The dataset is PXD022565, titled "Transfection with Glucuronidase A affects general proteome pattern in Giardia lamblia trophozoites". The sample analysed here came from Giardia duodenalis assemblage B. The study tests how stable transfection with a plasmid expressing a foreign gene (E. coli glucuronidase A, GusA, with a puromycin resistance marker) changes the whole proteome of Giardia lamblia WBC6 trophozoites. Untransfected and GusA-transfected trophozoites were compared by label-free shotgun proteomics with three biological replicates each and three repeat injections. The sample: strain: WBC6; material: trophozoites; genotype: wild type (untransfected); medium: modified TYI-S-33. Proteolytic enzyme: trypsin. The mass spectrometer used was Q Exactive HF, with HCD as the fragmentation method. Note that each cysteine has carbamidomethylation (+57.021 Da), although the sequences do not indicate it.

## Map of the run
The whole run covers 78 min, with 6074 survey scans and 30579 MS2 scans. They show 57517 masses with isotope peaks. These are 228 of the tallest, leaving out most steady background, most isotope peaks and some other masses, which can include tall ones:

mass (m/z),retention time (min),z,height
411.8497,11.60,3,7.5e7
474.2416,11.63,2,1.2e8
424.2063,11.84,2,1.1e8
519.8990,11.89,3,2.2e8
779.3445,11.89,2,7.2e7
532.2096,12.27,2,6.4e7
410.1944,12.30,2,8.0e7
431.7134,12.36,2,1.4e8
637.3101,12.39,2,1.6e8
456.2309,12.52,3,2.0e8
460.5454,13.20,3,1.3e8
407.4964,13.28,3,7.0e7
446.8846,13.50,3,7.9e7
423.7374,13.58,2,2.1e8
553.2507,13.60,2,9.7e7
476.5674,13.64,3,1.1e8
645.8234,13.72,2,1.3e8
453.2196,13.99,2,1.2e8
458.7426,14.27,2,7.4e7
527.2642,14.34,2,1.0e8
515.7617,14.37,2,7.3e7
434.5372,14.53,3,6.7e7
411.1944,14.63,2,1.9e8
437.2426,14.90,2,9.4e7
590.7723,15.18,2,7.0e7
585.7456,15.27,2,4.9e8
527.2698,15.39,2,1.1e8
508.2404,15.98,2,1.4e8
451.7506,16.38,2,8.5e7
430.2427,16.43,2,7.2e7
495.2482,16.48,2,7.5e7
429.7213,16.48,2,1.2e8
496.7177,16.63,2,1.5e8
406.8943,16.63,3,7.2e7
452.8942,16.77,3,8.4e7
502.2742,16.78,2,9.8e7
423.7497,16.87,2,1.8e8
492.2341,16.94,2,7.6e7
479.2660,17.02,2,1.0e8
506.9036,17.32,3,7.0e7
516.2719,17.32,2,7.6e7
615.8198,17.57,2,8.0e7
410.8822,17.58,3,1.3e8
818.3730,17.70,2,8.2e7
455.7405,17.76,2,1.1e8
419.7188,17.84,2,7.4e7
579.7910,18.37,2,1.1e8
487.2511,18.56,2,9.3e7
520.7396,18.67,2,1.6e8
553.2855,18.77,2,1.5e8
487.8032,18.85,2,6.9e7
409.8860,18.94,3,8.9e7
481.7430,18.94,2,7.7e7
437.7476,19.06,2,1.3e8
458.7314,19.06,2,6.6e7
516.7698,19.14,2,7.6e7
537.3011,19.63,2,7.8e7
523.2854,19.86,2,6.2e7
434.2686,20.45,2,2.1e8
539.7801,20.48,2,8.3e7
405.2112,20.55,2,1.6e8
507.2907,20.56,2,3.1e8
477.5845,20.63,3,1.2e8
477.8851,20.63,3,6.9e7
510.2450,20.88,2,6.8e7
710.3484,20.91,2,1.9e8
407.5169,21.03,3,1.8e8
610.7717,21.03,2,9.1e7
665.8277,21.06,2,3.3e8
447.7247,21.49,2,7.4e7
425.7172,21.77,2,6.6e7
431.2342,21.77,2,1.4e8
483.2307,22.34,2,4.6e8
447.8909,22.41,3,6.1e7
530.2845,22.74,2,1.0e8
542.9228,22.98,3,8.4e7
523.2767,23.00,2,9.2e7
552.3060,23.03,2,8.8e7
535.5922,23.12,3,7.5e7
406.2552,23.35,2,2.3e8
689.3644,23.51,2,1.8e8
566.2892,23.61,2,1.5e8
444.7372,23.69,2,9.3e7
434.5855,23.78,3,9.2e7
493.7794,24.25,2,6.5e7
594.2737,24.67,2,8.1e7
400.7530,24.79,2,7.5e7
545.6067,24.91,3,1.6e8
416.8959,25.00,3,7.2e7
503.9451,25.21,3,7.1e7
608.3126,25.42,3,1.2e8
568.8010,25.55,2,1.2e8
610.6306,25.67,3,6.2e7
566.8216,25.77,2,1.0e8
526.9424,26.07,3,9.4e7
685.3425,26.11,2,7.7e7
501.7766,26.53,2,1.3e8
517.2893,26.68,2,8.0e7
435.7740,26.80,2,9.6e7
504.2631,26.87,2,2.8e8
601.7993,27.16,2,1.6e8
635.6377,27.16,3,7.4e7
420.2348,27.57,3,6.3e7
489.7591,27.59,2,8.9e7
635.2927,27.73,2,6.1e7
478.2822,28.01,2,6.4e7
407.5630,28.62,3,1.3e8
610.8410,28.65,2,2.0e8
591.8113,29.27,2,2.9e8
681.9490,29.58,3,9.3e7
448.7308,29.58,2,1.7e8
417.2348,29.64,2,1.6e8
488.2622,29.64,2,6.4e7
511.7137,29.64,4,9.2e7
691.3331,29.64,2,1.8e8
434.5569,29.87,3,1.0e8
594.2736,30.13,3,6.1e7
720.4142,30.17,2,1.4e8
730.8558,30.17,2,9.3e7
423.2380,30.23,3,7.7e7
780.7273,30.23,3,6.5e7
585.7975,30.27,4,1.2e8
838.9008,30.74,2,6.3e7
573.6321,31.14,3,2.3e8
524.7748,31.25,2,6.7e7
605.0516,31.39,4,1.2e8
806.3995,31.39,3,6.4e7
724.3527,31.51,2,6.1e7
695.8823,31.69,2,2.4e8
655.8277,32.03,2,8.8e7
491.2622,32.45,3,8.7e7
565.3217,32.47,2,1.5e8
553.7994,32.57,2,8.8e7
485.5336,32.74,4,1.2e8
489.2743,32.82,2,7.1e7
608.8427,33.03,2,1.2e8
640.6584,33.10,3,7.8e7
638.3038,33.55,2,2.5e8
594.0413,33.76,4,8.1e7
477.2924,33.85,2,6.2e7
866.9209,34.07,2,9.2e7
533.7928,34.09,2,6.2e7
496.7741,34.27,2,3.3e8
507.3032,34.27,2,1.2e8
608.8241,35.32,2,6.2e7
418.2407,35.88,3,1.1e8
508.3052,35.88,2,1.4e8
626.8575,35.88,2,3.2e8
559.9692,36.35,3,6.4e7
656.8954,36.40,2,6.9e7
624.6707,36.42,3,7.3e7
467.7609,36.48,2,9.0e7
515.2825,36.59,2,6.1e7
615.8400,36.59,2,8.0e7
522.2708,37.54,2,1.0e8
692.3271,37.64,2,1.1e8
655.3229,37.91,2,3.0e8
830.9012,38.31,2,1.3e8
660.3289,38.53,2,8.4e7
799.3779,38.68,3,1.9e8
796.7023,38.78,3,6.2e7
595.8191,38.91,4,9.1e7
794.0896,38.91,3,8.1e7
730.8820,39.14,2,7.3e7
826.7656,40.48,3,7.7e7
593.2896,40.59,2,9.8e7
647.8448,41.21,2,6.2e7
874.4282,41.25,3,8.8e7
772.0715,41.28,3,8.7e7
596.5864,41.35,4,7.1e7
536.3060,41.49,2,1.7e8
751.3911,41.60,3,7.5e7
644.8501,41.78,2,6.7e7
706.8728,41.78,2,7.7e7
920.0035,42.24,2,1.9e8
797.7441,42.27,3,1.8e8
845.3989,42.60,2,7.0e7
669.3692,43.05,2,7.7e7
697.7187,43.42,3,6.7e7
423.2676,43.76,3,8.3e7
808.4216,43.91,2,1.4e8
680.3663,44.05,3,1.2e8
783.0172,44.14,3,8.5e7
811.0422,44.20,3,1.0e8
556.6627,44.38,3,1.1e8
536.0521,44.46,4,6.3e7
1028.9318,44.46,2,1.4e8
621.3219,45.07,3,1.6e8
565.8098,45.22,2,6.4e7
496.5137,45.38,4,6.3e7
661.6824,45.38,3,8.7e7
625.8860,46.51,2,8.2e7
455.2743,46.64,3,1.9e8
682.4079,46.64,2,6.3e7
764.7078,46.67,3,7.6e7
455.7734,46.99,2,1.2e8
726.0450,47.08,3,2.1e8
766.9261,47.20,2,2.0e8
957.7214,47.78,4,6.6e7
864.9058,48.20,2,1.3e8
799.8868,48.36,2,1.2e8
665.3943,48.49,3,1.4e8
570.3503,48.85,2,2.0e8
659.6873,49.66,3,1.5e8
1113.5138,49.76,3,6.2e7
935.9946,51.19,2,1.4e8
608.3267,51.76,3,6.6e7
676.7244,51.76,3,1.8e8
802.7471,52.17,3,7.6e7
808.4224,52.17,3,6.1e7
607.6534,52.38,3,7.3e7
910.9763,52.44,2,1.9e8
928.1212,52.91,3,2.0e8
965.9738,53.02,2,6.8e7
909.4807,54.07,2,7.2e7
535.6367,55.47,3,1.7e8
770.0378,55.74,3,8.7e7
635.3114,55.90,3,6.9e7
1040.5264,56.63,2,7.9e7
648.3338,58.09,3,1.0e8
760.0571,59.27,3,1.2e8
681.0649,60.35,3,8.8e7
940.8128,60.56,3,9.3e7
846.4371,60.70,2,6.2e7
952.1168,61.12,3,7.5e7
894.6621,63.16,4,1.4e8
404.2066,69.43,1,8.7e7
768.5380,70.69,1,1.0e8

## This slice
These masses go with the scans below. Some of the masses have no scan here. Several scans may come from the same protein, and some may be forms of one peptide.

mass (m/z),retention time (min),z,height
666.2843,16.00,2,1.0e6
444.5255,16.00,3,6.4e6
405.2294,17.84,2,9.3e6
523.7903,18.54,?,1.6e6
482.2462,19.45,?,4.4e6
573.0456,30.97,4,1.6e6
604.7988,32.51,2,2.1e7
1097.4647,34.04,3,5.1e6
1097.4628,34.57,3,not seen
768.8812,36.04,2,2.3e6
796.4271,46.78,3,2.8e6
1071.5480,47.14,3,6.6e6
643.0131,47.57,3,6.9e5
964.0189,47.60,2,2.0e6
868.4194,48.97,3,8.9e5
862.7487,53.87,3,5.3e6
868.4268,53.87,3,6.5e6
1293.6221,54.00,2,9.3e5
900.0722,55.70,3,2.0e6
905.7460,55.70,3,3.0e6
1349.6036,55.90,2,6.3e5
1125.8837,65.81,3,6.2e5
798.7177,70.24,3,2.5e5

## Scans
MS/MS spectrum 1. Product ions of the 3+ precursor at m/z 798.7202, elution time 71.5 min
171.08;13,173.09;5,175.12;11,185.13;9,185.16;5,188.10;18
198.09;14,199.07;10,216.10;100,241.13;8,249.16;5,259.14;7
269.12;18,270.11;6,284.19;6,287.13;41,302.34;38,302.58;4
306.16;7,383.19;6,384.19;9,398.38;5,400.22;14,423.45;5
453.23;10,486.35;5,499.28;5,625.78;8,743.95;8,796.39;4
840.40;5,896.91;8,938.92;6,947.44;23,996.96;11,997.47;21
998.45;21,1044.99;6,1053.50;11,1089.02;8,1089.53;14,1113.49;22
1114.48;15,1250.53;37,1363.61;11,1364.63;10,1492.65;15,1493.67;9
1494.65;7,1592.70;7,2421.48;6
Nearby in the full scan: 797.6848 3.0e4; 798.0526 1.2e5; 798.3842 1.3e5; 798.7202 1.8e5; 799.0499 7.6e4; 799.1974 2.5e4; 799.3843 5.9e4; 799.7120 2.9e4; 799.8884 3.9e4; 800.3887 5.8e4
Proposed peptide: none found

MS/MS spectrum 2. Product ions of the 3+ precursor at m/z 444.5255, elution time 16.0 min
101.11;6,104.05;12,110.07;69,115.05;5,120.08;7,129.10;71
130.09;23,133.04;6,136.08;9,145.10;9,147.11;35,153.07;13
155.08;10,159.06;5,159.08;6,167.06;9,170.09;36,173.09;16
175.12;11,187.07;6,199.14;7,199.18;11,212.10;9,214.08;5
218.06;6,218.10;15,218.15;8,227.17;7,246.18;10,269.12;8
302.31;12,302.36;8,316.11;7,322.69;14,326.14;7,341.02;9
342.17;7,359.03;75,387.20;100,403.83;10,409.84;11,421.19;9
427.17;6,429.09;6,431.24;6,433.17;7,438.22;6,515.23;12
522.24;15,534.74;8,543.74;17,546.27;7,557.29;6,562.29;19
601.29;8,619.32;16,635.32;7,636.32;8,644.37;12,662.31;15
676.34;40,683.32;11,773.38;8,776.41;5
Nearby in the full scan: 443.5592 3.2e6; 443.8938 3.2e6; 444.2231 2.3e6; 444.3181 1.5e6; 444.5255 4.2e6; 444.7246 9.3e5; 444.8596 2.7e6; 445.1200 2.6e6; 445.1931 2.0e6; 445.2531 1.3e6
Proposed peptide: NMGCSVHDFHK - 99%
Assignments:
101.11;6 (immonium K),104.05;12 (immonium M),110.07;69 (immonium H),115.05;5 (n/a),120.08;7 (immonium F),129.10;71 (y1-H2O)
130.09;23 (y1-NH3),133.04;6 (immonium C(cam)),136.08;9 (n/a),145.10;9 (n/a),147.11;35 (y1),153.07;13 (n/a)
155.08;10 (n/a),159.06;5 (n/a),159.08;6 (n/a),167.06;9 (n/a),170.09;36 (n/a),173.09;16 (n/a)
175.12;11 (n/a),187.07;6 (n/a),199.14;7 (n/a),199.18;11 (n/a),212.10;9 (n/a),214.08;5 (n/a)
218.06;6 (n/a),218.10;15 (a2),218.15;8 (n/a),227.17;7 (n/a),246.18;10 (n/a),269.12;8 (n/a)
302.31;12 (n/a),302.36;8 (n/a),316.11;7 (n/a),322.69;14 (n/a),326.14;7 (n/a),341.02;9 (n/a)
342.17;7 (y5^2),359.03;75 (n/a),387.20;100 (n/a),403.83;10 (n/a),409.84;11 (n/a),421.19;9 (n/a)
427.17;6 (n/a),429.09;6 (n/a),431.24;6 (y3),433.17;7 (n/a),438.22;6 (n/a),515.23;12 (y8^2)
522.24;15 (n/a),534.74;8 (y9-H2O^2),543.74;17 (y9^2),546.27;7 (y4),557.29;6 (n/a),562.29;19 (n/a)
601.29;8 (n/a),619.32;16 (n/a),635.32;7 (n/a),636.32;8 (n/a),644.37;12 (n/a),662.31;15 (n/a)
676.34;40 (n/a),683.32;11 (y5),773.38;8 (n/a),776.41;5 (n/a)
Another precursor seems to contribute: KDAELHITGGCK, 3+, precursor 443.56. Ions: y4 421.19, y5 522.24, b5 557.29, y6 635.32

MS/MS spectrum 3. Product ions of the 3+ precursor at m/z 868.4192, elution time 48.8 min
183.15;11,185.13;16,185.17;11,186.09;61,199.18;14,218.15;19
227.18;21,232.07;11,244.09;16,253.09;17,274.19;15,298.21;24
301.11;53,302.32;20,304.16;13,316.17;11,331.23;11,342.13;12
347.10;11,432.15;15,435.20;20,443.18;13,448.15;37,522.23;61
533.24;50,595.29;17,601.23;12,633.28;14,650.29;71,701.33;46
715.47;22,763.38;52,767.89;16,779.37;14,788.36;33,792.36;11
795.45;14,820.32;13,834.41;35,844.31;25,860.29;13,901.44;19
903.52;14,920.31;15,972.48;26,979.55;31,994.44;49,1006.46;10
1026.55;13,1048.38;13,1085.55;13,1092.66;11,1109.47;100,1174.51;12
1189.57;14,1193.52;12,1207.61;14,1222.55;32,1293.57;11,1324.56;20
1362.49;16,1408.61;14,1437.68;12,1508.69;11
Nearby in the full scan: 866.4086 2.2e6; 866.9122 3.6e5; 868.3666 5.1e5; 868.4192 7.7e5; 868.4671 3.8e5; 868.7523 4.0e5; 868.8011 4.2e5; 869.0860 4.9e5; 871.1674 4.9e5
Proposed peptide: LVEATWACPGM[Oxidation]DGLIALSPAPCEK isolated at M+1 - 85%
Assignments:
183.15;11 (n/a),185.13;16 (n/a),185.17;11 (a2),186.09;61 (n/a),199.18;14 (n/a),218.15;19 (n/a)
227.18;21 (n/a),232.07;11 (n/a),244.09;16 (n/a),253.09;17 (n/a),274.19;15 (n/a),298.21;24 (n/a)
301.11;53 (n/a),302.32;20 (n/a),304.16;13 (n/a),316.17;11 (n/a),331.23;11 (n/a),342.13;12 (n/a)
347.10;11 (n/a),432.15;15 (n/a),435.20;20 (n/a),443.18;13 (n/a),448.15;37 (n/a),522.23;61 (n/a)
533.24;50 (y4),595.29;17 (n/a),601.23;12 (n/a),633.28;14 (n/a),650.29;71 (n/a),701.33;46 (y6)
715.47;22 (n/a),763.38;52 (n/a),767.89;16 (n/a),779.37;14 (y15-NH3^2),788.36;33 (y7),792.36;11 (n/a)
795.45;14 (n/a),820.32;13 (n/a),834.41;35 (n/a),844.31;25 (n/a),860.29;13 (n/a),901.44;19 (y8)
903.52;14 (n/a),920.31;15 (n/a),972.48;26 (y9),979.55;31 (n/a),994.44;49 (n/a),1006.46;10 (n/a)
1026.55;13 (n/a),1048.38;13 (n/a),1085.55;13 (y10),1092.66;11 (n/a),1109.47;100 (n/a),1174.51;12 (n/a)
1189.57;14 (n/a),1193.52;12 (n/a),1207.61;14 (n/a),1222.55;32 (n/a),1293.57;11 (n/a),1324.56;20 (n/a)
1362.49;16 (n/a),1408.61;14 (n/a),1437.68;12 (n/a),1508.69;11 (n/a)

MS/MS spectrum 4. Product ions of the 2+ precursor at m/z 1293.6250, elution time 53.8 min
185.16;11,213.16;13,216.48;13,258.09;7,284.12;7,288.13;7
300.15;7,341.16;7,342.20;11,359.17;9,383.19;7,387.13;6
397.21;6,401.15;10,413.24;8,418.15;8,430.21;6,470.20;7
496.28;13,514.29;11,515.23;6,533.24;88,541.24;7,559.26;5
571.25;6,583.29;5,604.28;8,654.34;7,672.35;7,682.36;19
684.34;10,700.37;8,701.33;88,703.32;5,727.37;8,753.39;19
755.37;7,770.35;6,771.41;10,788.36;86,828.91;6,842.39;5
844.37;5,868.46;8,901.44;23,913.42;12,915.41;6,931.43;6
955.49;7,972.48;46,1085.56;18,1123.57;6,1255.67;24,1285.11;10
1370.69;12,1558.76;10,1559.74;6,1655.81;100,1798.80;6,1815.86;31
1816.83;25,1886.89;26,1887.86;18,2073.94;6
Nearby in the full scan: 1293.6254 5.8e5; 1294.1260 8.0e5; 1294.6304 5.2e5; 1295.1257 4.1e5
Proposed peptide: LVEATWACPGMDGLIALSPAPCEK - 99%
Assignments:
185.16;11 (a2),213.16;13 (b2),216.48;13 (n/a),258.09;7 (CP internal),284.12;7 (n/a),288.13;7 (TW internal)
300.15;7 (VEA internal),341.16;7 (ATW-H2O internal),342.20;11 (b3),359.17;9 (ATW internal),383.19;7 (n/a),387.13;6 (PCE internal)
397.21;6 (n/a),401.15;10 (PGMD internal),413.24;8 (b4),418.15;8 (WAC internal),430.21;6 (ATWA internal),470.20;7 (n/a)
496.28;13 (b5-H2O),514.29;11 (b5),515.23;6 (y4-H2O),533.24;88 (y4),541.24;7 (n/a),559.26;5 (n/a)
571.25;6 (PGMDGL internal),583.29;5 (n/a),604.28;8 (y5),654.34;7 (n/a),672.35;7 (n/a),682.36;19 (b6-H2O)
684.34;10 (n/a),700.37;8 (b6),701.33;88 (y6),703.32;5 (n/a),727.37;8 (n/a),753.39;19 (b7-H2O)
755.37;7 (n/a),770.35;6 (y7-H2O),771.41;10 (b7),788.36;86 (y7),828.91;6 (n/a),842.39;5 (n/a)
844.37;5 (n/a),868.46;8 (n/a),901.44;23 (y8),913.42;12 (b8-H2O),915.41;6 (n/a),931.43;6 (b8)
955.49;7 (n/a),972.48;46 (y9),1085.56;18 (y10),1123.57;6 (n/a),1255.67;24 (y12),1285.11;10 (prec-NH3^2)
1370.69;12 (y13),1558.76;10 (y15),1559.74;6 (n/a),1655.81;100 (y16),1798.80;6 (y17-NH3),1815.86;31 (y17)
1816.83;25 (n/a),1886.89;26 (y18),1887.86;18 (n/a),2073.94;6 (n/a)

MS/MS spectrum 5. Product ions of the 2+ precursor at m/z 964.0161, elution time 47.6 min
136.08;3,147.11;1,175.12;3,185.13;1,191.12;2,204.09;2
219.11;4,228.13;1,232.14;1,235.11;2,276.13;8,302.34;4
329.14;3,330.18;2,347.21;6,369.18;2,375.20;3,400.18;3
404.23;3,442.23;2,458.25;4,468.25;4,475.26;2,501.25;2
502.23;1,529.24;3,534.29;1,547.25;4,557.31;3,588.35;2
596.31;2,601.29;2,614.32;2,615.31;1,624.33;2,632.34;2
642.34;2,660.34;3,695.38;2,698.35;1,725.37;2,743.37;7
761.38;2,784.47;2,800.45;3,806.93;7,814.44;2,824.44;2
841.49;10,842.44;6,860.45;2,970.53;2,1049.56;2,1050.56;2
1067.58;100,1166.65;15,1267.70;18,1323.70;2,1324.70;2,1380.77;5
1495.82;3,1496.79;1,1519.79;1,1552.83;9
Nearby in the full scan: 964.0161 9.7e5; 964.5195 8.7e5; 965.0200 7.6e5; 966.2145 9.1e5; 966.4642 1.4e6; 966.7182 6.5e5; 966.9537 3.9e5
Proposed peptide: FAGVGDLTVPEGPVLATAGR - 99%
Assignments:
136.08;3 (n/a),147.11;1 (n/a),175.12;3 (y1),185.13;1 (LA internal),191.12;2 (a2),204.09;2 (n/a)
219.11;4 (b2),228.13;1 (AGV internal),232.14;1 (y2),235.11;2 (n/a),276.13;8 (b3),302.34;4 (n/a)
329.14;3 (GVGD internal),330.18;2 (n/a),347.21;6 (a4),369.18;2 (n/a),375.20;3 (b4),400.18;3 (n/a)
404.23;3 (y4),442.23;2 (n/a),458.25;4 (n/a),468.25;4 (n/a),475.26;2 (y5),501.25;2 (n/a)
502.23;1 (n/a),529.24;3 (b6-H2O),534.29;1 (y11^2),547.25;4 (b6),557.31;3 (n/a),588.35;2 (y6)
596.31;2 (n/a),601.29;2 (n/a),614.32;2 (n/a),615.31;1 (n/a),624.33;2 (n/a),632.34;2 (a7)
642.34;2 (n/a),660.34;3 (b7),695.38;2 (n/a),698.35;1 (n/a),725.37;2 (n/a),743.37;7 (b8-H2O)
761.38;2 (b8),784.47;2 (y8),800.45;3 (n/a),806.93;7 (n/a),814.44;2 (n/a),824.44;2 (n/a)
841.49;10 (y9),842.44;6 (b9-H2O),860.45;2 (b9),970.53;2 (y10),1049.56;2 (y11-H2O),1050.56;2 (y11-NH3)
1067.58;100 (y11),1166.65;15 (y12),1267.70;18 (y13),1323.70;2 (n/a),1324.70;2 (n/a),1380.77;5 (y14)
1495.82;3 (y15),1496.79;1 (n/a),1519.79;1 (n/a),1552.83;9 (y16)

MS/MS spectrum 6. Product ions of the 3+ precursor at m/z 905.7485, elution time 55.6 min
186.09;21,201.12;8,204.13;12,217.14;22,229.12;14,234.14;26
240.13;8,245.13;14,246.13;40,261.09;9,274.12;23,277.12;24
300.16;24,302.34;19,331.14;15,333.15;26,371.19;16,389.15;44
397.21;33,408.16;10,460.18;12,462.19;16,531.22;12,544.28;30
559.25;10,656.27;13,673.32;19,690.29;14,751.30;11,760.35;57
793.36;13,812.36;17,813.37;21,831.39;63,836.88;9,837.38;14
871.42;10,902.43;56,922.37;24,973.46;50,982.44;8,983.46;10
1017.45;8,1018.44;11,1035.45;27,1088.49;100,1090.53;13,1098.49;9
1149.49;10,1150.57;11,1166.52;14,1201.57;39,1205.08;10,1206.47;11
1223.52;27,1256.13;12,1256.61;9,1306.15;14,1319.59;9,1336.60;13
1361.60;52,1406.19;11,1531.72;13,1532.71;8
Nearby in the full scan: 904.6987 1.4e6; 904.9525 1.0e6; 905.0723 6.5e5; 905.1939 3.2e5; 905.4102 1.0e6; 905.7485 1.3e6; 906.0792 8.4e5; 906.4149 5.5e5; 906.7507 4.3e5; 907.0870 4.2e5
Proposed peptide: AIDACGYNGLM[Oxidation]GICIDAAASEFYSK isolated at M+2 - 90%
Assignments:
186.09;21 (n/a),201.12;8 (ID-CO internal),204.13;12 (n/a),217.14;22 (n/a),229.12;14 (ID internal),234.14;26 (y2)
240.13;8 (n/a),245.13;14 (n/a),246.13;40 (IC-CO internal),261.09;9 (n/a),274.12;23 (IC internal),277.12;24 (EF internal)
300.16;24 (b3),302.34;19 (n/a),331.14;15 (GIC internal),333.15;26 (n/a),371.19;16 (b4),389.15;44 (CID internal)
397.21;33 (y3),408.16;10 (n/a),460.18;12 (n/a),462.19;16 (n/a),531.22;12 (b5),544.28;30 (y4)
559.25;10 (n/a),656.27;13 (n/a),673.32;19 (y5),690.29;14 (n/a),751.30;11 (b7),760.35;57 (y6)
793.36;13 (n/a),812.36;17 (n/a),813.37;21 (n/a),831.39;63 (y7),836.88;9 (n/a),837.38;14 (n/a)
871.42;10 (n/a),902.43;56 (y8),922.37;24 (b9),973.46;50 (y9),982.44;8 (n/a),983.46;10 (n/a)
1017.45;8 (b10-H2O),1018.44;11 (b10-H2O iso1),1035.45;27 (b10),1088.49;100 (y10),1090.53;13 (n/a),1098.49;9 (n/a)
1149.49;10 (n/a),1150.57;11 (n/a),1166.52;14 (n/a),1201.57;39 (y11),1205.08;10 (n/a),1206.47;11 (n/a)
1223.52;27 (n/a),1256.13;12 (n/a),1256.61;9 (n/a),1306.15;14 (n/a),1319.59;9 (n/a),1336.60;13 (n/a)
1361.60;52 (y12),1406.19;11 (n/a),1531.72;13 (y14),1532.71;8 (n/a)

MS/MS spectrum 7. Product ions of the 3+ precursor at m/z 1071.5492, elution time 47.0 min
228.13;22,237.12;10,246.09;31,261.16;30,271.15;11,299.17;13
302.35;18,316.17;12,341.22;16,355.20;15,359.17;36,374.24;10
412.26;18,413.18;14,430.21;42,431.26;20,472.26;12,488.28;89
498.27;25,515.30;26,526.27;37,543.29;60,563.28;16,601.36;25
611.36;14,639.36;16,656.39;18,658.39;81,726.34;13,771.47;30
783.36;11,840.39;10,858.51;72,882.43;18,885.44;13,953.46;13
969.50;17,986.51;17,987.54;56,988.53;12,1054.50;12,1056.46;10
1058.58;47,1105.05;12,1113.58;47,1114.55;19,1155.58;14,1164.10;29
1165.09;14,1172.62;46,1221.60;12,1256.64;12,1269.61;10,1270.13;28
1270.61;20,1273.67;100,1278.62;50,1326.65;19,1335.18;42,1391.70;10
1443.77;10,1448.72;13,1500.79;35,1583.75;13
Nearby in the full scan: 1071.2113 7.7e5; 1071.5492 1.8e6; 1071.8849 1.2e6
Proposed peptide: ALMNLINDTPEKNEQGGITNAESLGIGGLNK isolated at M+1 - 99%
Assignments:
228.13;22 (NL internal),237.12;10 (n/a),246.09;31 (MN internal),261.16;30 (y2),271.15;11 (n/a),299.17;13 (n/a)
302.35;18 (n/a),316.17;12 (b3),341.22;16 (NLI internal),355.20;15 (PEK internal),359.17;36 (LMN internal),374.24;10 (y3)
412.26;18 (n/a),413.18;14 (b4-NH3),430.21;42 (b4),431.26;20 (y4),472.26;12 (LMNL internal),488.28;89 (y5)
498.27;25 (n/a),515.30;26 (a5),526.27;37 (b5-NH3),543.29;60 (b5),563.28;16 (n/a),601.36;25 (y6)
611.36;14 (n/a),639.36;16 (b6-NH3),656.39;18 (b6),658.39;81 (y7),726.34;13 (PEKNEQ internal),771.47;30 (y8)
783.36;11 (n/a),840.39;10 (n/a),858.51;72 (y9),882.43;18 (n/a),885.44;13 (b8),953.46;13 (n/a)
969.50;17 (n/a),986.51;17 (b9),987.54;56 (y10),988.53;12 (n/a),1054.50;12 (n/a),1056.46;10 (n/a)
1058.58;47 (y11),1105.05;12 (y22-NH3^2),1113.58;47 (y22^2),1114.55;19 (n/a),1155.58;14 (y23-NH3^2),1164.10;29 (y23^2)
1165.09;14 (n/a),1172.62;46 (y12),1221.60;12 (y24^2),1256.64;12 (y13-NH3),1269.61;10 (y25-H2O^2),1270.13;28 (y25-NH3^2)
1270.61;20 (n/a),1273.67;100 (y13),1278.62;50 (y25^2),1326.65;19 (y26-NH3^2),1335.18;42 (y26^2),1391.70;10 (y27^2)
1443.77;10 (y15),1448.72;13 (y28^2),1500.79;35 (y16),1583.75;13 (b14)

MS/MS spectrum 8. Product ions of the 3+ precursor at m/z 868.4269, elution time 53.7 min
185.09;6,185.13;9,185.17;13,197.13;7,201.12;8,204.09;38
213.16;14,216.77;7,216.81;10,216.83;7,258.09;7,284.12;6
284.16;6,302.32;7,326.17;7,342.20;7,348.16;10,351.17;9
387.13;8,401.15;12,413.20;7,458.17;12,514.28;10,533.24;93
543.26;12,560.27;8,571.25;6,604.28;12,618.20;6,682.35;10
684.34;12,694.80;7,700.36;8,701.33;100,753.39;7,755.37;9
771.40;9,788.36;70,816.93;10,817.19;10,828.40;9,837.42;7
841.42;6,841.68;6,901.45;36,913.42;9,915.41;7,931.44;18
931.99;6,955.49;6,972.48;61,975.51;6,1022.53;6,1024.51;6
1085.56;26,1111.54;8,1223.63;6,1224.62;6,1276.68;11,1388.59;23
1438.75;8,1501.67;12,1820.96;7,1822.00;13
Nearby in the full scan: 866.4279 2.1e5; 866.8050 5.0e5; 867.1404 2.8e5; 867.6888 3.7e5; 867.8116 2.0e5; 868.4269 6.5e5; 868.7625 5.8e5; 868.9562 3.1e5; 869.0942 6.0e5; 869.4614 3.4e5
Proposed peptide: LVEATWACPGM[Oxidation]DGLIALSPAPCEK isolated at M+1 - 90%
Assignments:
185.09;6 (SP internal),185.13;9 (IA internal),185.17;13 (a2),197.13;7 (n/a),201.12;8 (LS internal),204.09;38 (n/a)
213.16;14 (b2),216.77;7 (n/a),216.81;10 (n/a),216.83;7 (n/a),258.09;7 (CP internal),284.12;6 (n/a)
284.16;6 (n/a),302.32;7 (n/a),326.17;7 (n/a),342.20;7 (b3),348.16;10 (n/a),351.17;9 (y6^2)
387.13;8 (PCE internal),401.15;12 (n/a),413.20;7 (n/a),458.17;12 (APCE internal),514.28;10 (b5),533.24;93 (y4)
543.26;12 (n/a),560.27;8 (n/a),571.25;6 (n/a),604.28;12 (y5),618.20;6 (n/a),682.35;10 (b6-H2O)
684.34;12 (n/a),694.80;7 (n/a),700.36;8 (b6),701.33;100 (y6),753.39;7 (b7-H2O),755.37;9 (n/a)
771.40;9 (b7),788.36;70 (y7),816.93;10 (n/a),817.19;10 (n/a),828.40;9 (n/a),837.42;7 (n/a)
841.42;6 (n/a),841.68;6 (n/a),901.45;36 (y8),913.42;9 (b8-H2O),915.41;7 (n/a),931.44;18 (b8)
931.99;6 (n/a),955.49;6 (n/a),972.48;61 (y9),975.51;6 (n/a),1022.53;6 (n/a),1024.51;6 (n/a)
1085.56;26 (y10),1111.54;8 (n/a),1223.63;6 (n/a),1224.62;6 (n/a),1276.68;11 (n/a),1388.59;23 (n/a)
1438.75;8 (n/a),1501.67;12 (n/a),1820.96;7 (n/a),1822.00;13 (n/a)

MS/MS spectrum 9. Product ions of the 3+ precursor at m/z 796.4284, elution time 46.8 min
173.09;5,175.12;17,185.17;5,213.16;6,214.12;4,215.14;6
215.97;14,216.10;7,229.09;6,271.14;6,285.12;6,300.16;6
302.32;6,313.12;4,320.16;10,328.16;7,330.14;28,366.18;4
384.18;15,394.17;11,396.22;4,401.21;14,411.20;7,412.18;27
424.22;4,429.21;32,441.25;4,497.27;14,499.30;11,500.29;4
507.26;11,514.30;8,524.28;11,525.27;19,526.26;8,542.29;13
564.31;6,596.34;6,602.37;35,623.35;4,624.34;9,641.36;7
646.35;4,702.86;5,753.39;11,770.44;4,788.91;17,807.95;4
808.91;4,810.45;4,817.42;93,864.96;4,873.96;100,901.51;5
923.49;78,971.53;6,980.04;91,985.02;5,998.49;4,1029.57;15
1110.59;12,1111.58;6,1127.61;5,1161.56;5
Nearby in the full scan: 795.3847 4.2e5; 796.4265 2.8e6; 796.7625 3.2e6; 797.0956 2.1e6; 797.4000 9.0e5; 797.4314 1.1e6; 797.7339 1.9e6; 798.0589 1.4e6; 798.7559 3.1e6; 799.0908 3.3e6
Proposed peptide: TGGNVLVLGATNYPEALDSAIRR - 99%
Assignments:
173.09;5 (AT internal),175.12;17 (y1),185.17;5 (VL-CO internal),213.16;6 (VL internal),214.12;4 (NV internal),215.14;6 (n/a)
215.97;14 (n/a),216.10;7 (b3),229.09;6 (GGN internal),271.14;6 (GNV internal),285.12;6 (n/a),300.16;6 (n/a)
302.32;6 (n/a),313.12;4 (b4-NH3),320.16;10 (n/a),328.16;7 (GGNV internal),330.14;28 (b4),366.18;4 (n/a)
384.18;15 (n/a),394.17;11 (n/a),396.22;4 (n/a),401.21;14 (a5),411.20;7 (b5-H2O),412.18;27 (b5-NH3)
424.22;4 (n/a),429.21;32 (b5),441.25;4 (n/a),497.27;14 (n/a),499.30;11 (n/a),500.29;4 (n/a)
507.26;11 (n/a),514.30;8 (a6),524.28;11 (b6-H2O),525.27;19 (b6-NH3),526.26;8 (n/a),542.29;13 (b6)
564.31;6 (n/a),596.34;6 (n/a),602.37;35 (y5),623.35;4 (b7-H2O),624.34;9 (b7-NH3),641.36;7 (b7)
646.35;4 (n/a),702.86;5 (y12^2),753.39;11 (y13^2),770.44;4 (n/a),788.91;17 (y14^2),807.95;4 (n/a)
808.91;4 (n/a),810.45;4 (n/a),817.42;93 (y15^2),864.96;4 (y16-H2O^2),873.96;100 (y16^2),901.51;5 (n/a)
923.49;78 (y17^2),971.53;6 (y18-NH3^2),980.04;91 (y18^2),985.02;5 (n/a),998.49;4 (n/a),1029.57;15 (y19^2)
1110.59;12 (y10-NH3),1111.58;6 (n/a),1127.61;5 (y10),1161.56;5 (n/a)

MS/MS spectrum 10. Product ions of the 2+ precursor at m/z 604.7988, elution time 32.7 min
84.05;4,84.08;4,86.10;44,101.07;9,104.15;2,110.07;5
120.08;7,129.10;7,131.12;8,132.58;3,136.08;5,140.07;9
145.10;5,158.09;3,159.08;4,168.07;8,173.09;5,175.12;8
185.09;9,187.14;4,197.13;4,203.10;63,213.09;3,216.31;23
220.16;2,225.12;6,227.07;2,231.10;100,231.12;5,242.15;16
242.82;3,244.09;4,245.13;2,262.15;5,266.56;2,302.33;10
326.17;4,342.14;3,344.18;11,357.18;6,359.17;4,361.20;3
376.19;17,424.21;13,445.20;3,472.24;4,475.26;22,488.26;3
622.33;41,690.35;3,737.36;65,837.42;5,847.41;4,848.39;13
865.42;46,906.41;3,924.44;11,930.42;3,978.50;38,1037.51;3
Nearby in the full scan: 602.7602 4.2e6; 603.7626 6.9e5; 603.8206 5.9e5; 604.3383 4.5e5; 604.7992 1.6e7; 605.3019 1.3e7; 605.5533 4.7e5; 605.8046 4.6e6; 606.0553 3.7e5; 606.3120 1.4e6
Proposed peptide: TELQDFVNSR - 99%
Assignments:
84.05;4 (immonium E-H2O),84.08;4 (n/a),86.10;44 (immonium L/I),101.07;9 (immonium Q),104.15;2 (n/a),110.07;5 (n/a)
120.08;7 (immonium F),129.10;7 (n/a),131.12;8 (n/a),132.58;3 (n/a),136.08;5 (n/a),140.07;9 (n/a)
145.10;5 (n/a),158.09;3 (y1-NH3),159.08;4 (n/a),168.07;8 (n/a),173.09;5 (n/a),175.12;8 (y1)
185.09;9 (n/a),187.14;4 (n/a),197.13;4 (n/a),203.10;63 (a2),213.09;3 (b2-H2O),216.31;23 (n/a)
220.16;2 (n/a),225.12;6 (n/a),227.07;2 (n/a),231.10;100 (b2),231.12;5 (n/a),242.15;16 (LQ internal)
242.82;3 (n/a),244.09;4 (QD internal),245.13;2 (y2-NH3),262.15;5 (y2),266.56;2 (n/a),302.33;10 (n/a)
326.17;4 (b3-H2O),342.14;3 (n/a),344.18;11 (b3),357.18;6 (LQD internal),359.17;4 (y3-NH3),361.20;3 (n/a)
376.19;17 (y3),424.21;13 (y7-H2O^2),445.20;3 (n/a),472.24;4 (b4),475.26;22 (y4),488.26;3 (n/a)
622.33;41 (y5),690.35;3 (n/a),737.36;65 (y6),837.42;5 (n/a),847.41;4 (y7-H2O),848.39;13 (y7-NH3)
865.42;46 (y7),906.41;3 (n/a),924.44;11 (n/a),930.42;3 (b8-NH3),978.50;38 (y8),1037.51;3 (n/a)

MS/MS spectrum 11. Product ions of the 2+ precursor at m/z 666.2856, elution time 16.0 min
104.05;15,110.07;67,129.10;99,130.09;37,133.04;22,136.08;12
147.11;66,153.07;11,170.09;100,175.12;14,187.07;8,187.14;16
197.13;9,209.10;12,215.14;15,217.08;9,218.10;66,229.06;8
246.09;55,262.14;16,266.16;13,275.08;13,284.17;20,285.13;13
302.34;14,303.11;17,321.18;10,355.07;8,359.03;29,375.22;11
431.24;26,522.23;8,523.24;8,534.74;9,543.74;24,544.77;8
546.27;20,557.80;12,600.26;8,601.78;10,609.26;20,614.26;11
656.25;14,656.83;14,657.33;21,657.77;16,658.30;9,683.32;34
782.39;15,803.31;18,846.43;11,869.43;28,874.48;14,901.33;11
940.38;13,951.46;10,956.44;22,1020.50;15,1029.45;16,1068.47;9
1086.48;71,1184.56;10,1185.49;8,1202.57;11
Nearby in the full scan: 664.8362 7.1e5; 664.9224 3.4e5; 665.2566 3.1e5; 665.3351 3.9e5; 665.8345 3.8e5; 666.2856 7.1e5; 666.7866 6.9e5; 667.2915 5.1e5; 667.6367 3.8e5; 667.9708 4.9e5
Same neutral mass as scan 2, in a different charge state and at about the same time. Shared peaks include scan 2's y1, y3, y4, y5 and y9^2.
Proposed peptide: NMGCSVHDFHK - 99%
Assignments:
104.05;15 (immonium M),110.07;67 (immonium H),129.10;99 (y1-H2O),130.09;37 (y1-NH3),133.04;22 (immonium C(cam)),136.08;12 (n/a)
147.11;66 (y1),153.07;11 (n/a),170.09;100 (n/a),175.12;14 (n/a),187.07;8 (n/a),187.14;16 (n/a)
197.13;9 (n/a),209.10;12 (n/a),215.14;15 (n/a),217.08;9 (n/a),218.10;66 (a2),229.06;8 (b2-NH3)
246.09;55 (b2),262.14;16 (n/a),266.16;13 (y2-H2O),275.08;13 (n/a),284.17;20 (y2),285.13;13 (FH internal)
302.34;14 (n/a),303.11;17 (b3),321.18;10 (n/a),355.07;8 (n/a),359.03;29 (n/a),375.22;11 (n/a)
431.24;26 (y3),522.23;8 (n/a),523.24;8 (n/a),534.74;9 (y9-H2O^2),543.74;24 (y9^2),544.77;8 (n/a)
546.27;20 (y4),557.80;12 (n/a),600.26;8 (y10-H2O^2),601.78;10 (n/a),609.26;20 (y10^2),614.26;11 (n/a)
656.25;14 (n/a),656.83;14 (n/a),657.33;21 (n/a),657.77;16 (prec-NH3^2),658.30;9 (n/a),683.32;34 (y5)
782.39;15 (y6),803.31;18 (n/a),846.43;11 (n/a),869.43;28 (y7),874.48;14 (n/a),901.33;11 (b8)
940.38;13 (n/a),951.46;10 (n/a),956.44;22 (n/a),1020.50;15 (n/a),1029.45;16 (y8),1068.47;9 (y9-H2O)
1086.48;71 (y9),1184.56;10 (n/a),1185.49;8 (n/a),1202.57;11 (n/a)

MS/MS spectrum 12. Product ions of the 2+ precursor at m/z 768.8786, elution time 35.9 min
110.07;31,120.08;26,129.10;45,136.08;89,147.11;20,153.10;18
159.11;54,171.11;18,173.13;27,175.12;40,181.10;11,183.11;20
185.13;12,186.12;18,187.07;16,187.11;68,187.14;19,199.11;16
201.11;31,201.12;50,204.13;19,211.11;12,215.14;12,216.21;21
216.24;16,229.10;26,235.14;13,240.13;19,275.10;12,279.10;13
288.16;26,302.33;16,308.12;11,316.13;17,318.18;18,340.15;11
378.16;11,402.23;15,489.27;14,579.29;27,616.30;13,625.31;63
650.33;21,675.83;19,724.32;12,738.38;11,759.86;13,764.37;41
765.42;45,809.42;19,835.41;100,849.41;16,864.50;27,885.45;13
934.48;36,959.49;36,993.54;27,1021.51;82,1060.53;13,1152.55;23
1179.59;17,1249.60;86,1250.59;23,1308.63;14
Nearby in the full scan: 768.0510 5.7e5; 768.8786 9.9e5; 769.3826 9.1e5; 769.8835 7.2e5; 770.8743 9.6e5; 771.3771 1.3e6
Proposed peptide: SVTPMSVANASSVMR - 99%
Assignments:
110.07;31 (n/a),120.08;26 (n/a),129.10;45 (n/a),136.08;89 (n/a),147.11;20 (n/a),153.10;18 (n/a)
159.11;54 (a2),171.11;18 (VA internal),173.13;27 (VT-CO internal),175.12;40 (y1),181.10;11 (TP-H2O internal),183.11;20 (VT-H2O internal)
185.13;12 (n/a),186.12;18 (n/a),187.07;16 (n/a),187.11;68 (b2),187.14;19 (n/a),199.11;16 (TP internal)
201.11;31 (n/a),201.12;50 (VT internal),204.13;19 (n/a),211.11;12 (n/a),215.14;12 (n/a),216.21;21 (n/a)
216.24;16 (n/a),229.10;26 (n/a),235.14;13 (n/a),240.13;19 (n/a),275.10;12 (n/a),279.10;13 (n/a)
288.16;26 (b3),302.33;16 (n/a),308.12;11 (n/a),316.13;17 (PMS internal),318.18;18 (n/a),340.15;11 (n/a)
378.16;11 (n/a),402.23;15 (n/a),489.27;14 (n/a),579.29;27 (y5),616.30;13 (y12-H2O^2),625.31;63 (y12^2)
650.33;21 (y6),675.83;19 (y13^2),724.32;12 (n/a),738.38;11 (n/a),759.86;13 (n/a),764.37;41 (y7)
765.42;45 (n/a),809.42;19 (n/a),835.41;100 (y8),849.41;16 (n/a),864.50;27 (n/a),885.45;13 (n/a)
934.48;36 (y9),959.49;36 (n/a),993.54;27 (n/a),1021.51;82 (y10),1060.53;13 (n/a),1152.55;23 (y11)
1179.59;17 (n/a),1249.60;86 (y12),1250.59;23 (n/a),1308.63;14 (n/a)

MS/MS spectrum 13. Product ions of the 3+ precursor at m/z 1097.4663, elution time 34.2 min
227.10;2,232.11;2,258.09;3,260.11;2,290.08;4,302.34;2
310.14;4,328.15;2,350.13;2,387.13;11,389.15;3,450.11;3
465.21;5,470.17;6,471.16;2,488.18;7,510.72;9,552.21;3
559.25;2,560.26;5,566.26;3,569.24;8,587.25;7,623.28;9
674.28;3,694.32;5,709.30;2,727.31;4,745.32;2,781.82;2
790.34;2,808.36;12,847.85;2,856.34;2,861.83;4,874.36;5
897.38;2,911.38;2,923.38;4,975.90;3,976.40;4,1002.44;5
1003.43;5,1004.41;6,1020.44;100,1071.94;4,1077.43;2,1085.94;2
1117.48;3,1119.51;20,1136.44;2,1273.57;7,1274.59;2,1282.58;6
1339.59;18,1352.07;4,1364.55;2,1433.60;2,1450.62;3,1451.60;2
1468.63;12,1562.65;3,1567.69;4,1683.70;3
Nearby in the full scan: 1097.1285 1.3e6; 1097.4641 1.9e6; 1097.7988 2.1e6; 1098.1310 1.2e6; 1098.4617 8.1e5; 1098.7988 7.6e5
Proposed peptide: CPETVSAEKDGVCECVEGYVPDNAGTGCTK isolated at M+1 - 98%
Assignments:
227.10;2 (PE internal),232.11;2 (VC-CO internal),258.09;3 (b2),260.11;2 (VC internal),290.08;4 (CE internal),302.34;2 (n/a)
310.14;4 (PET-H2O internal),328.15;2 (PET internal),350.13;2 (EGY internal),387.13;11 (b3),389.15;3 (VCE internal),450.11;3 (CEC internal)
465.21;5 (y4),470.17;6 (b4-H2O),471.16;2 (n/a),488.18;7 (b4),510.72;9 (y10^2),552.21;3 (n/a)
559.25;2 (b10^2),560.26;5 (y11^2),566.26;3 (y5),569.24;8 (b5-H2O),587.25;7 (b5),623.28;9 (y6)
674.28;3 (b6),694.32;5 (y7),709.30;2 (n/a),727.31;4 (b7-H2O),745.32;2 (b7),781.82;2 (b14^2)
790.34;2 (y8-H2O),808.36;12 (y8),847.85;2 (n/a),856.34;2 (b8-H2O),861.83;4 (b15^2),874.36;5 (b8)
897.38;2 (n/a),911.38;2 (b16^2),923.38;4 (y9),975.90;3 (b17^2),976.40;4 (b17^2 iso1),1002.44;5 (n/a)
1003.43;5 (y10-NH3),1004.41;6 (b18^2),1020.44;100 (y10),1071.94;4 (n/a),1077.43;2 (b19-NH3^2),1085.94;2 (b19^2)
1117.48;3 (b10),1119.51;20 (y11),1136.44;2 (n/a),1273.57;7 (b12),1274.59;2 (n/a),1282.58;6 (y12)
1339.59;18 (y13),1352.07;4 (y25^2),1364.55;2 (n/a),1433.60;2 (b13),1450.62;3 (y14-H2O),1451.60;2 (y14-NH3)
1468.63;12 (y14),1562.65;3 (b14),1567.69;4 (y15),1683.70;3 (n/a)

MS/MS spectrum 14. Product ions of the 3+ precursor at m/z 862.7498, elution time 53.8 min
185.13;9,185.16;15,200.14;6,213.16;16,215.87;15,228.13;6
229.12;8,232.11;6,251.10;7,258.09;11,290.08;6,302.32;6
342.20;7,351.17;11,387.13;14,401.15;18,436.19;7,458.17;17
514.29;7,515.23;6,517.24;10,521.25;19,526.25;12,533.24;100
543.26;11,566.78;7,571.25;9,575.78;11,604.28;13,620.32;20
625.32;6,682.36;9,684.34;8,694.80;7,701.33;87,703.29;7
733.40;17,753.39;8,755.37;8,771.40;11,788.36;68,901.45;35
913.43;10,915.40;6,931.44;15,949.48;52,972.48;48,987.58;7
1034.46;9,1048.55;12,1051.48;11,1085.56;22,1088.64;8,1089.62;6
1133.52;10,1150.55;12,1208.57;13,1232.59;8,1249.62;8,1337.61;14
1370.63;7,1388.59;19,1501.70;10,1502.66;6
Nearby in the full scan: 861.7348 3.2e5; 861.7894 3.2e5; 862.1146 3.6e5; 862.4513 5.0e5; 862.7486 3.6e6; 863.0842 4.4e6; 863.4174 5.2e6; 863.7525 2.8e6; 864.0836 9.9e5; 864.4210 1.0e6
The same neutral mass as scan 4, at another charge and at about the same time. The peaks in common include scan 4's b8, y4, y5, y6, y7, y8, y9 and y10.
Proposed peptide: LVEATWACPGMDGLIALSPAPCEK - 99%
Assignments:
185.13;9 (IA internal),185.16;15 (a2),200.14;6 (n/a),213.16;16 (b2),215.87;15 (n/a),228.13;6 (n/a)
229.12;8 (VE internal),232.11;6 (n/a),251.10;7 (n/a),258.09;11 (CP internal),290.08;6 (CE internal),302.32;6 (n/a)
342.20;7 (b3),351.17;11 (y6^2),387.13;14 (PCE internal),401.15;18 (PGMD internal),436.19;7 (y3),458.17;17 (APCE internal)
514.29;7 (b5),515.23;6 (y4-H2O),517.24;10 (n/a),521.25;19 (n/a),526.25;12 (n/a),533.24;100 (y4)
543.26;11 (n/a),566.78;7 (n/a),571.25;9 (PGMDGL internal),575.78;11 (n/a),604.28;13 (y5),620.32;20 (n/a)
625.32;6 (n/a),682.36;9 (b6-H2O),684.34;8 (n/a),694.80;7 (n/a),701.33;87 (y6),703.29;7 (n/a)
733.40;17 (n/a),753.39;8 (b7-H2O),755.37;8 (n/a),771.40;11 (b7),788.36;68 (y7),901.45;35 (y8)
913.43;10 (b8-H2O),915.40;6 (n/a),931.44;15 (b8),949.48;52 (n/a),972.48;48 (y9),987.58;7 (n/a)
1034.46;9 (n/a),1048.55;12 (n/a),1051.48;11 (n/a),1085.56;22 (y10),1088.64;8 (n/a),1089.62;6 (n/a)
1133.52;10 (n/a),1150.55;12 (n/a),1208.57;13 (n/a),1232.59;8 (n/a),1249.62;8 (n/a),1337.61;14 (n/a)
1370.63;7 (n/a),1388.59;19 (b13),1501.70;10 (b14),1502.66;6 (n/a)
Another precursor seems to contribute: QVINHTGEGDVVECVSELVNTMR, 3+, precursor 862.74. Ions: b2 228.13, y4 521.25, y5 620.32, y6 733.40, y8 949.48, y9 1048.55, b10 1051.48, b11 1150.55, y10 1208.57, b12 1249.62, y11 1337.61

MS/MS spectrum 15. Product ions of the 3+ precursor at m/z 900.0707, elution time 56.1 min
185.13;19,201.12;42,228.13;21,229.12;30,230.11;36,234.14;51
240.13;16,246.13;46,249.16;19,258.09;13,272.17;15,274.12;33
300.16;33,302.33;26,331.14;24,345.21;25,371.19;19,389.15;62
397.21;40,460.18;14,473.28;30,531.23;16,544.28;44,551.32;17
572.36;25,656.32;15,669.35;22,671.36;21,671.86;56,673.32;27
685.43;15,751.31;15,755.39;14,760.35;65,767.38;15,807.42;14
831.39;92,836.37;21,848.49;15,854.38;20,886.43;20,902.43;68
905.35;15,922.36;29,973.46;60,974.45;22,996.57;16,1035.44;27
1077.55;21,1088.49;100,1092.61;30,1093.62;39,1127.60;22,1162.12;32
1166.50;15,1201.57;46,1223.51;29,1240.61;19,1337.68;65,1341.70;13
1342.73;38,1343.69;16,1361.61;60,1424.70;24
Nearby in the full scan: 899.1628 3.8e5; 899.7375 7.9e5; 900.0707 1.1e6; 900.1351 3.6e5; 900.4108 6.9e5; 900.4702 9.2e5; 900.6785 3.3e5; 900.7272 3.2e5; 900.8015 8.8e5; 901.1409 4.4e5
Proposed peptide: AIDACGYNGLMGICIDAAASEFYSK isolated at M+1 - 99%
Assignments:
185.13;19 (b2),201.12;42 (ID-CO internal),228.13;21 (n/a),229.12;30 (ID internal),230.11;36 (AAS internal),234.14;51 (y2)
240.13;16 (n/a),246.13;46 (IC-CO internal),249.16;19 (n/a),258.09;13 (n/a),272.17;15 (n/a),274.12;33 (IC internal)
300.16;33 (b3),302.33;26 (n/a),331.14;24 (GIC internal),345.21;25 (n/a),371.19;19 (n/a),389.15;62 (CID internal)
397.21;40 (y3),460.18;14 (IDAC internal),473.28;30 (n/a),531.23;16 (b5),544.28;44 (y4),551.32;17 (n/a)
572.36;25 (n/a),656.32;15 (n/a),669.35;22 (n/a),671.36;21 (n/a),671.86;56 (n/a),673.32;27 (y5)
685.43;15 (n/a),751.31;15 (b7),755.39;14 (n/a),760.35;65 (y6),767.38;15 (n/a),807.42;14 (n/a)
831.39;92 (y7),836.37;21 (n/a),848.49;15 (n/a),854.38;20 (n/a),886.43;20 (n/a),902.43;68 (y8)
905.35;15 (b9-NH3),922.36;29 (b9),973.46;60 (y9),974.45;22 (n/a),996.57;16 (n/a),1035.44;27 (n/a)
1077.55;21 (n/a),1088.49;100 (y10),1092.61;30 (n/a),1093.62;39 (n/a),1127.60;22 (n/a),1162.12;32 (n/a)
1166.50;15 (b11),1201.57;46 (y11),1223.51;29 (b12),1240.61;19 (n/a),1337.68;65 (n/a),1341.70;13 (n/a)
1342.73;38 (n/a),1343.69;16 (n/a),1361.61;60 (y12),1424.70;24 (n/a)

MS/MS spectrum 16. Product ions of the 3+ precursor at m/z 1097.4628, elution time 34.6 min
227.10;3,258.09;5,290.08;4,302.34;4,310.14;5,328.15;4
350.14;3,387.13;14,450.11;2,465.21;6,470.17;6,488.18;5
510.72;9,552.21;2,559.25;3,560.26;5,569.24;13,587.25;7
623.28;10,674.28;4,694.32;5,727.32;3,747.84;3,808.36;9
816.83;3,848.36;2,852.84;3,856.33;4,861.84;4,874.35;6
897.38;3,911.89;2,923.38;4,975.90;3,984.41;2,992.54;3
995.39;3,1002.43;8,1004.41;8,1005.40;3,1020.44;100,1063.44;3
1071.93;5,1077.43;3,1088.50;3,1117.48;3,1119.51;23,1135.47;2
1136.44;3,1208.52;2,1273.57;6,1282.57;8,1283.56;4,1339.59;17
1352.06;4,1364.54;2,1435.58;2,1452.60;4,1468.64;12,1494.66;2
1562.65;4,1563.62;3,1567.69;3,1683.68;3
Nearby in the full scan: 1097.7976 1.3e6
Proposed peptide: CPETVSAEKDGVCECVEGYVPDNAGTGCTK isolated at M+1 - 99%
Assignments:
227.10;3 (PE internal),258.09;5 (b2),290.08;4 (CE internal),302.34;4 (n/a),310.14;5 (PET-H2O internal),328.15;4 (PET internal)
350.14;3 (EGY internal),387.13;14 (b3),450.11;2 (CEC internal),465.21;6 (y4),470.17;6 (b4-H2O),488.18;5 (b4)
510.72;9 (y10^2),552.21;2 (n/a),559.25;3 (b10^2),560.26;5 (y11^2),569.24;13 (b5-H2O),587.25;7 (b5)
623.28;10 (y6),674.28;4 (b6),694.32;5 (y7),727.32;3 (b7-H2O),747.84;3 (n/a),808.36;9 (y8)
816.83;3 (n/a),848.36;2 (n/a),852.84;3 (b15-H2O^2),856.33;4 (n/a),861.84;4 (b15^2),874.35;6 (b8)
897.38;3 (n/a),911.89;2 (n/a),923.38;4 (y9),975.90;3 (b17^2),984.41;2 (n/a),992.54;3 (n/a)
995.39;3 (n/a),1002.43;8 (y10-H2O),1004.41;8 (b18^2),1005.40;3 (n/a),1020.44;100 (y10),1063.44;3 (n/a)
1071.93;5 (n/a),1077.43;3 (b19-NH3^2),1088.50;3 (n/a),1117.48;3 (b10),1119.51;23 (y11),1135.47;2 (b20^2)
1136.44;3 (n/a),1208.52;2 (y22^2),1273.57;6 (b12),1282.57;8 (y12),1283.56;4 (n/a),1339.59;17 (y13)
1352.06;4 (y25^2),1364.54;2 (n/a),1435.58;2 (n/a),1452.60;4 (n/a),1468.64;12 (y14),1494.66;2 (n/a)
1562.65;4 (b14),1563.62;3 (b29-NH3^2),1567.69;3 (y15),1683.68;3 (n/a)

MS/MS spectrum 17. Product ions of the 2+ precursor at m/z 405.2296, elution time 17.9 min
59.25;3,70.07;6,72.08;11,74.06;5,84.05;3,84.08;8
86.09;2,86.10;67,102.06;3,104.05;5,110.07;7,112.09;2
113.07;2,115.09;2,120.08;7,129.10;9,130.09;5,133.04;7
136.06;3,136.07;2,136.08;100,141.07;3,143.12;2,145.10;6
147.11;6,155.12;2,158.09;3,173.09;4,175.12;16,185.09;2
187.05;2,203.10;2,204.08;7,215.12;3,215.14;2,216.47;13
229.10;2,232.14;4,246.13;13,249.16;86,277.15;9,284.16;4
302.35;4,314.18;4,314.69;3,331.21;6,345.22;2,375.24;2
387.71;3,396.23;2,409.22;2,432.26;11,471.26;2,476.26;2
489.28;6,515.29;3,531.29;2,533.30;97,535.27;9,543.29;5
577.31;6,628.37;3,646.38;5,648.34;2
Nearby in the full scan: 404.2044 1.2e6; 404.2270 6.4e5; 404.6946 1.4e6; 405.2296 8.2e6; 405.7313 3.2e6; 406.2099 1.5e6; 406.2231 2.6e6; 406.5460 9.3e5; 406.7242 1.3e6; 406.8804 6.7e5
Proposed peptide: YITTVGR - 99%
Assignments:
59.25;3 (n/a),70.07;6 (n/a),72.08;11 (immonium V),74.06;5 (immonium T),84.05;3 (n/a),84.08;8 (n/a)
86.09;2 (n/a),86.10;67 (immonium L/I),102.06;3 (n/a),104.05;5 (n/a),110.07;7 (n/a),112.09;2 (immonium R-NH3)
113.07;2 (n/a),115.09;2 (n/a),120.08;7 (n/a),129.10;9 (n/a),130.09;5 (n/a),133.04;7 (n/a)
136.06;3 (n/a),136.07;2 (n/a),136.08;100 (immonium Y),141.07;3 (n/a),143.12;2 (n/a),145.10;6 (n/a)
147.11;6 (n/a),155.12;2 (n/a),158.09;3 (y1-NH3),173.09;4 (n/a),175.12;16 (y1),185.09;2 (TT-H2O internal)
187.05;2 (n/a),203.10;2 (TT internal),204.08;7 (n/a),215.12;3 (y2-NH3),215.14;2 (IT internal),216.47;13 (n/a)
229.10;2 (n/a),232.14;4 (y2),246.13;13 (n/a),249.16;86 (a2),277.15;9 (b2),284.16;4 (n/a)
302.35;4 (n/a),314.18;4 (y3-NH3),314.69;3 (y6-H2O^2),331.21;6 (y3),345.22;2 (n/a),375.24;2 (n/a)
387.71;3 (n/a),396.23;2 (n/a),409.22;2 (n/a),432.26;11 (y4),471.26;2 (n/a),476.26;2 (n/a)
489.28;6 (n/a),515.29;3 (y5-H2O),531.29;2 (n/a),533.30;97 (y5),535.27;9 (n/a),543.29;5 (n/a)
577.31;6 (n/a),628.37;3 (y6-H2O),646.38;5 (y6),648.34;2 (n/a)

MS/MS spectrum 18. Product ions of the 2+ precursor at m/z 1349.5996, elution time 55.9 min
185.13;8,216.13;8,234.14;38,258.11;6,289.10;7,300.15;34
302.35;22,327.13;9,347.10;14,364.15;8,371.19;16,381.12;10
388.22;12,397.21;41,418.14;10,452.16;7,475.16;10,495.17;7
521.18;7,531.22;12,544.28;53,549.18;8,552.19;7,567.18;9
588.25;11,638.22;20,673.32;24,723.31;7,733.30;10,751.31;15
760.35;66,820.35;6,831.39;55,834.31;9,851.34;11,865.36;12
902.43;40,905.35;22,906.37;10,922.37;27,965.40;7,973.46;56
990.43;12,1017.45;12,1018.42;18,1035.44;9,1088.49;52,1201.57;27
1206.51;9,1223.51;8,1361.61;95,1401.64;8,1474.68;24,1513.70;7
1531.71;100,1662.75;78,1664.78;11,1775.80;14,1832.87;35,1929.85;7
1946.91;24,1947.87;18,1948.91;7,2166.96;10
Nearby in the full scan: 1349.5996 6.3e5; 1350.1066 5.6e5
Proposed peptide: AIDACGYNGLMGICIDAAASEFYSK isolated at M+1 - 99%
Assignments:
185.13;8 (b2),216.13;8 (y2-H2O),234.14;38 (y2),258.11;6 (DAA internal),289.10;7 (ACG internal),300.15;34 (b3)
302.35;22 (n/a),327.13;9 (n/a),347.10;14 (DAC internal),364.15;8 (SEF internal),371.19;16 (b4),381.12;10 (CGY internal)
388.22;12 (n/a),397.21;41 (y3),418.14;10 (n/a),452.16;7 (ACGY internal),475.16;10 (n/a),495.17;7 (CGYN internal)
521.18;7 (n/a),531.22;12 (b5),544.28;53 (y4),549.18;8 (n/a),552.19;7 (n/a),567.18;9 (n/a)
588.25;11 (b6),638.22;20 (n/a),673.32;24 (y5),723.31;7 (a7),733.30;10 (b7-H2O),751.31;15 (b7)
760.35;66 (y6),820.35;6 (n/a),831.39;55 (y7),834.31;9 (n/a),851.34;11 (n/a),865.36;12 (b8)
902.43;40 (y8),905.35;22 (b9-NH3),906.37;10 (n/a),922.37;27 (b9),965.40;7 (n/a),973.46;56 (y9)
990.43;12 (n/a),1017.45;12 (b10-H2O),1018.42;18 (n/a),1035.44;9 (n/a),1088.49;52 (y10),1201.57;27 (y11)
1206.51;9 (n/a),1223.51;8 (b12),1361.61;95 (y12),1401.64;8 (n/a),1474.68;24 (y13),1513.70;7 (y14-H2O)
1531.71;100 (y14),1662.75;78 (y15),1664.78;11 (n/a),1775.80;14 (n/a),1832.87;35 (y17),1929.85;7 (n/a)
1946.91;24 (y18),1947.87;18 (n/a),1948.91;7 (n/a),2166.96;10 (y20)

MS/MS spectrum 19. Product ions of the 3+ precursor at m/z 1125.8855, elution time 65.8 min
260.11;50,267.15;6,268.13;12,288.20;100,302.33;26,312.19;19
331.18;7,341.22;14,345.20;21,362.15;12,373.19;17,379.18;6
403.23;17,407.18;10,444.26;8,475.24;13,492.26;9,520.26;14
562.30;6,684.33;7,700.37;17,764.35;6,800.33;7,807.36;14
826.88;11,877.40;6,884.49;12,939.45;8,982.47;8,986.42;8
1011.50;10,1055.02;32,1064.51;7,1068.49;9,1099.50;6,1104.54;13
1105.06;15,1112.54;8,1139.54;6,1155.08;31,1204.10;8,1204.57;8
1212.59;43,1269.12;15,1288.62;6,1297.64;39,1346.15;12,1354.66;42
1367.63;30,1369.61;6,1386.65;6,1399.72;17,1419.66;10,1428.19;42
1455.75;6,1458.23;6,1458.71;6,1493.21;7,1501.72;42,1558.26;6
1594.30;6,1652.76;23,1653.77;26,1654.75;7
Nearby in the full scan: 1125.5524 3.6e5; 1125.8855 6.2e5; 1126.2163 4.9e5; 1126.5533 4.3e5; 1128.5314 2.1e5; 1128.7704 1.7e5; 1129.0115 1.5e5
Proposed peptide: AGMIFFNGLDTVSSSAYVDTWIDRLPDDLR isolated at M+1 - 99%
Assignments:
260.11;50 (b3),267.15;6 (n/a),268.13;12 (n/a),288.20;100 (y2),302.33;26 (n/a),312.19;19 (n/a)
331.18;7 (n/a),341.22;14 (n/a),345.20;21 (a4),362.15;12 (n/a),373.19;17 (b4),379.18;6 (n/a)
403.23;17 (y3),407.18;10 (n/a),444.26;8 (n/a),475.24;13 (n/a),492.26;9 (a5),520.26;14 (b5)
562.30;6 (n/a),684.33;7 (n/a),700.37;17 (y11^2),764.35;6 (b7-NH3),800.33;7 (n/a),807.36;14 (n/a)
826.88;11 (n/a),877.40;6 (n/a),884.49;12 (y7),939.45;8 (n/a),982.47;8 (n/a),986.42;8 (n/a)
1011.50;10 (y17^2),1055.02;32 (y18^2),1064.51;7 (n/a),1068.49;9 (n/a),1099.50;6 (n/a),1104.54;13 (y19^2)
1105.06;15 (n/a),1112.54;8 (n/a),1139.54;6 (n/a),1155.08;31 (y20^2),1204.10;8 (n/a),1204.57;8 (n/a)
1212.59;43 (y21^2),1269.12;15 (y22^2),1288.62;6 (y23-H2O^2),1297.64;39 (y23^2),1346.15;12 (y24-NH3^2),1354.66;42 (y24^2)
1367.63;30 (n/a),1369.61;6 (n/a),1386.65;6 (n/a),1399.72;17 (y11),1419.66;10 (y25-NH3^2),1428.19;42 (y25^2)
1455.75;6 (n/a),1458.23;6 (n/a),1458.71;6 (n/a),1493.21;7 (y26-NH3^2),1501.72;42 (y26^2),1558.26;6 (y27^2)
1594.30;6 (n/a),1652.76;23 (n/a),1653.77;26 (n/a),1654.75;7 (n/a)

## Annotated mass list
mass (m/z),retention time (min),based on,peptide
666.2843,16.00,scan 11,NMGCSVHDFHK
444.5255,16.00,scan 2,NMGCSVHDFHK
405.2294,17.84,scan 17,YITTVGR
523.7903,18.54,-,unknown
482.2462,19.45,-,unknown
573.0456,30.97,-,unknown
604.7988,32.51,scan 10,TELQDFVNSR
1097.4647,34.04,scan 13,CPETVSAEKDGVCECVEGYVPDNAGTGCTK isolated at M+1
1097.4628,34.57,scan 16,CPETVSAEKDGVCECVEGYVPDNAGTGCTK isolated at M+1
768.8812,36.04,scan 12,SVTPMSVANASSVMR
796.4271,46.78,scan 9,TGGNVLVLGATNYPEALDSAIRR
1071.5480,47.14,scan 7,ALMNLINDTPEKNEQGGITNAESLGIGGLNK isolated at M+1
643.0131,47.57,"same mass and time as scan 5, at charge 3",FAGVGDLTVPEGPVLATAGR
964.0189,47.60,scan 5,FAGVGDLTVPEGPVLATAGR
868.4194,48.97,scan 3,LVEATWACPGM[Oxidation]DGLIALSPAPCEK isolated at M+1
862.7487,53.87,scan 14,LVEATWACPGMDGLIALSPAPCEK
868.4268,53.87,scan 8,LVEATWACPGM[Oxidation]DGLIALSPAPCEK isolated at M+1
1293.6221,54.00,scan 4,LVEATWACPGMDGLIALSPAPCEK
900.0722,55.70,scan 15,AIDACGYNGLMGICIDAAASEFYSK isolated at M+1
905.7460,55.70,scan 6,AIDACGYNGLM[Oxidation]GICIDAAASEFYSK isolated at M+2
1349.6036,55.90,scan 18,AIDACGYNGLMGICIDAAASEFYSK isolated at M+1
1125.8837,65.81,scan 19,AGMIFFNGLDTVSSSAYVDTWIDRLPDDLR isolated at M+1
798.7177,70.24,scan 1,unknown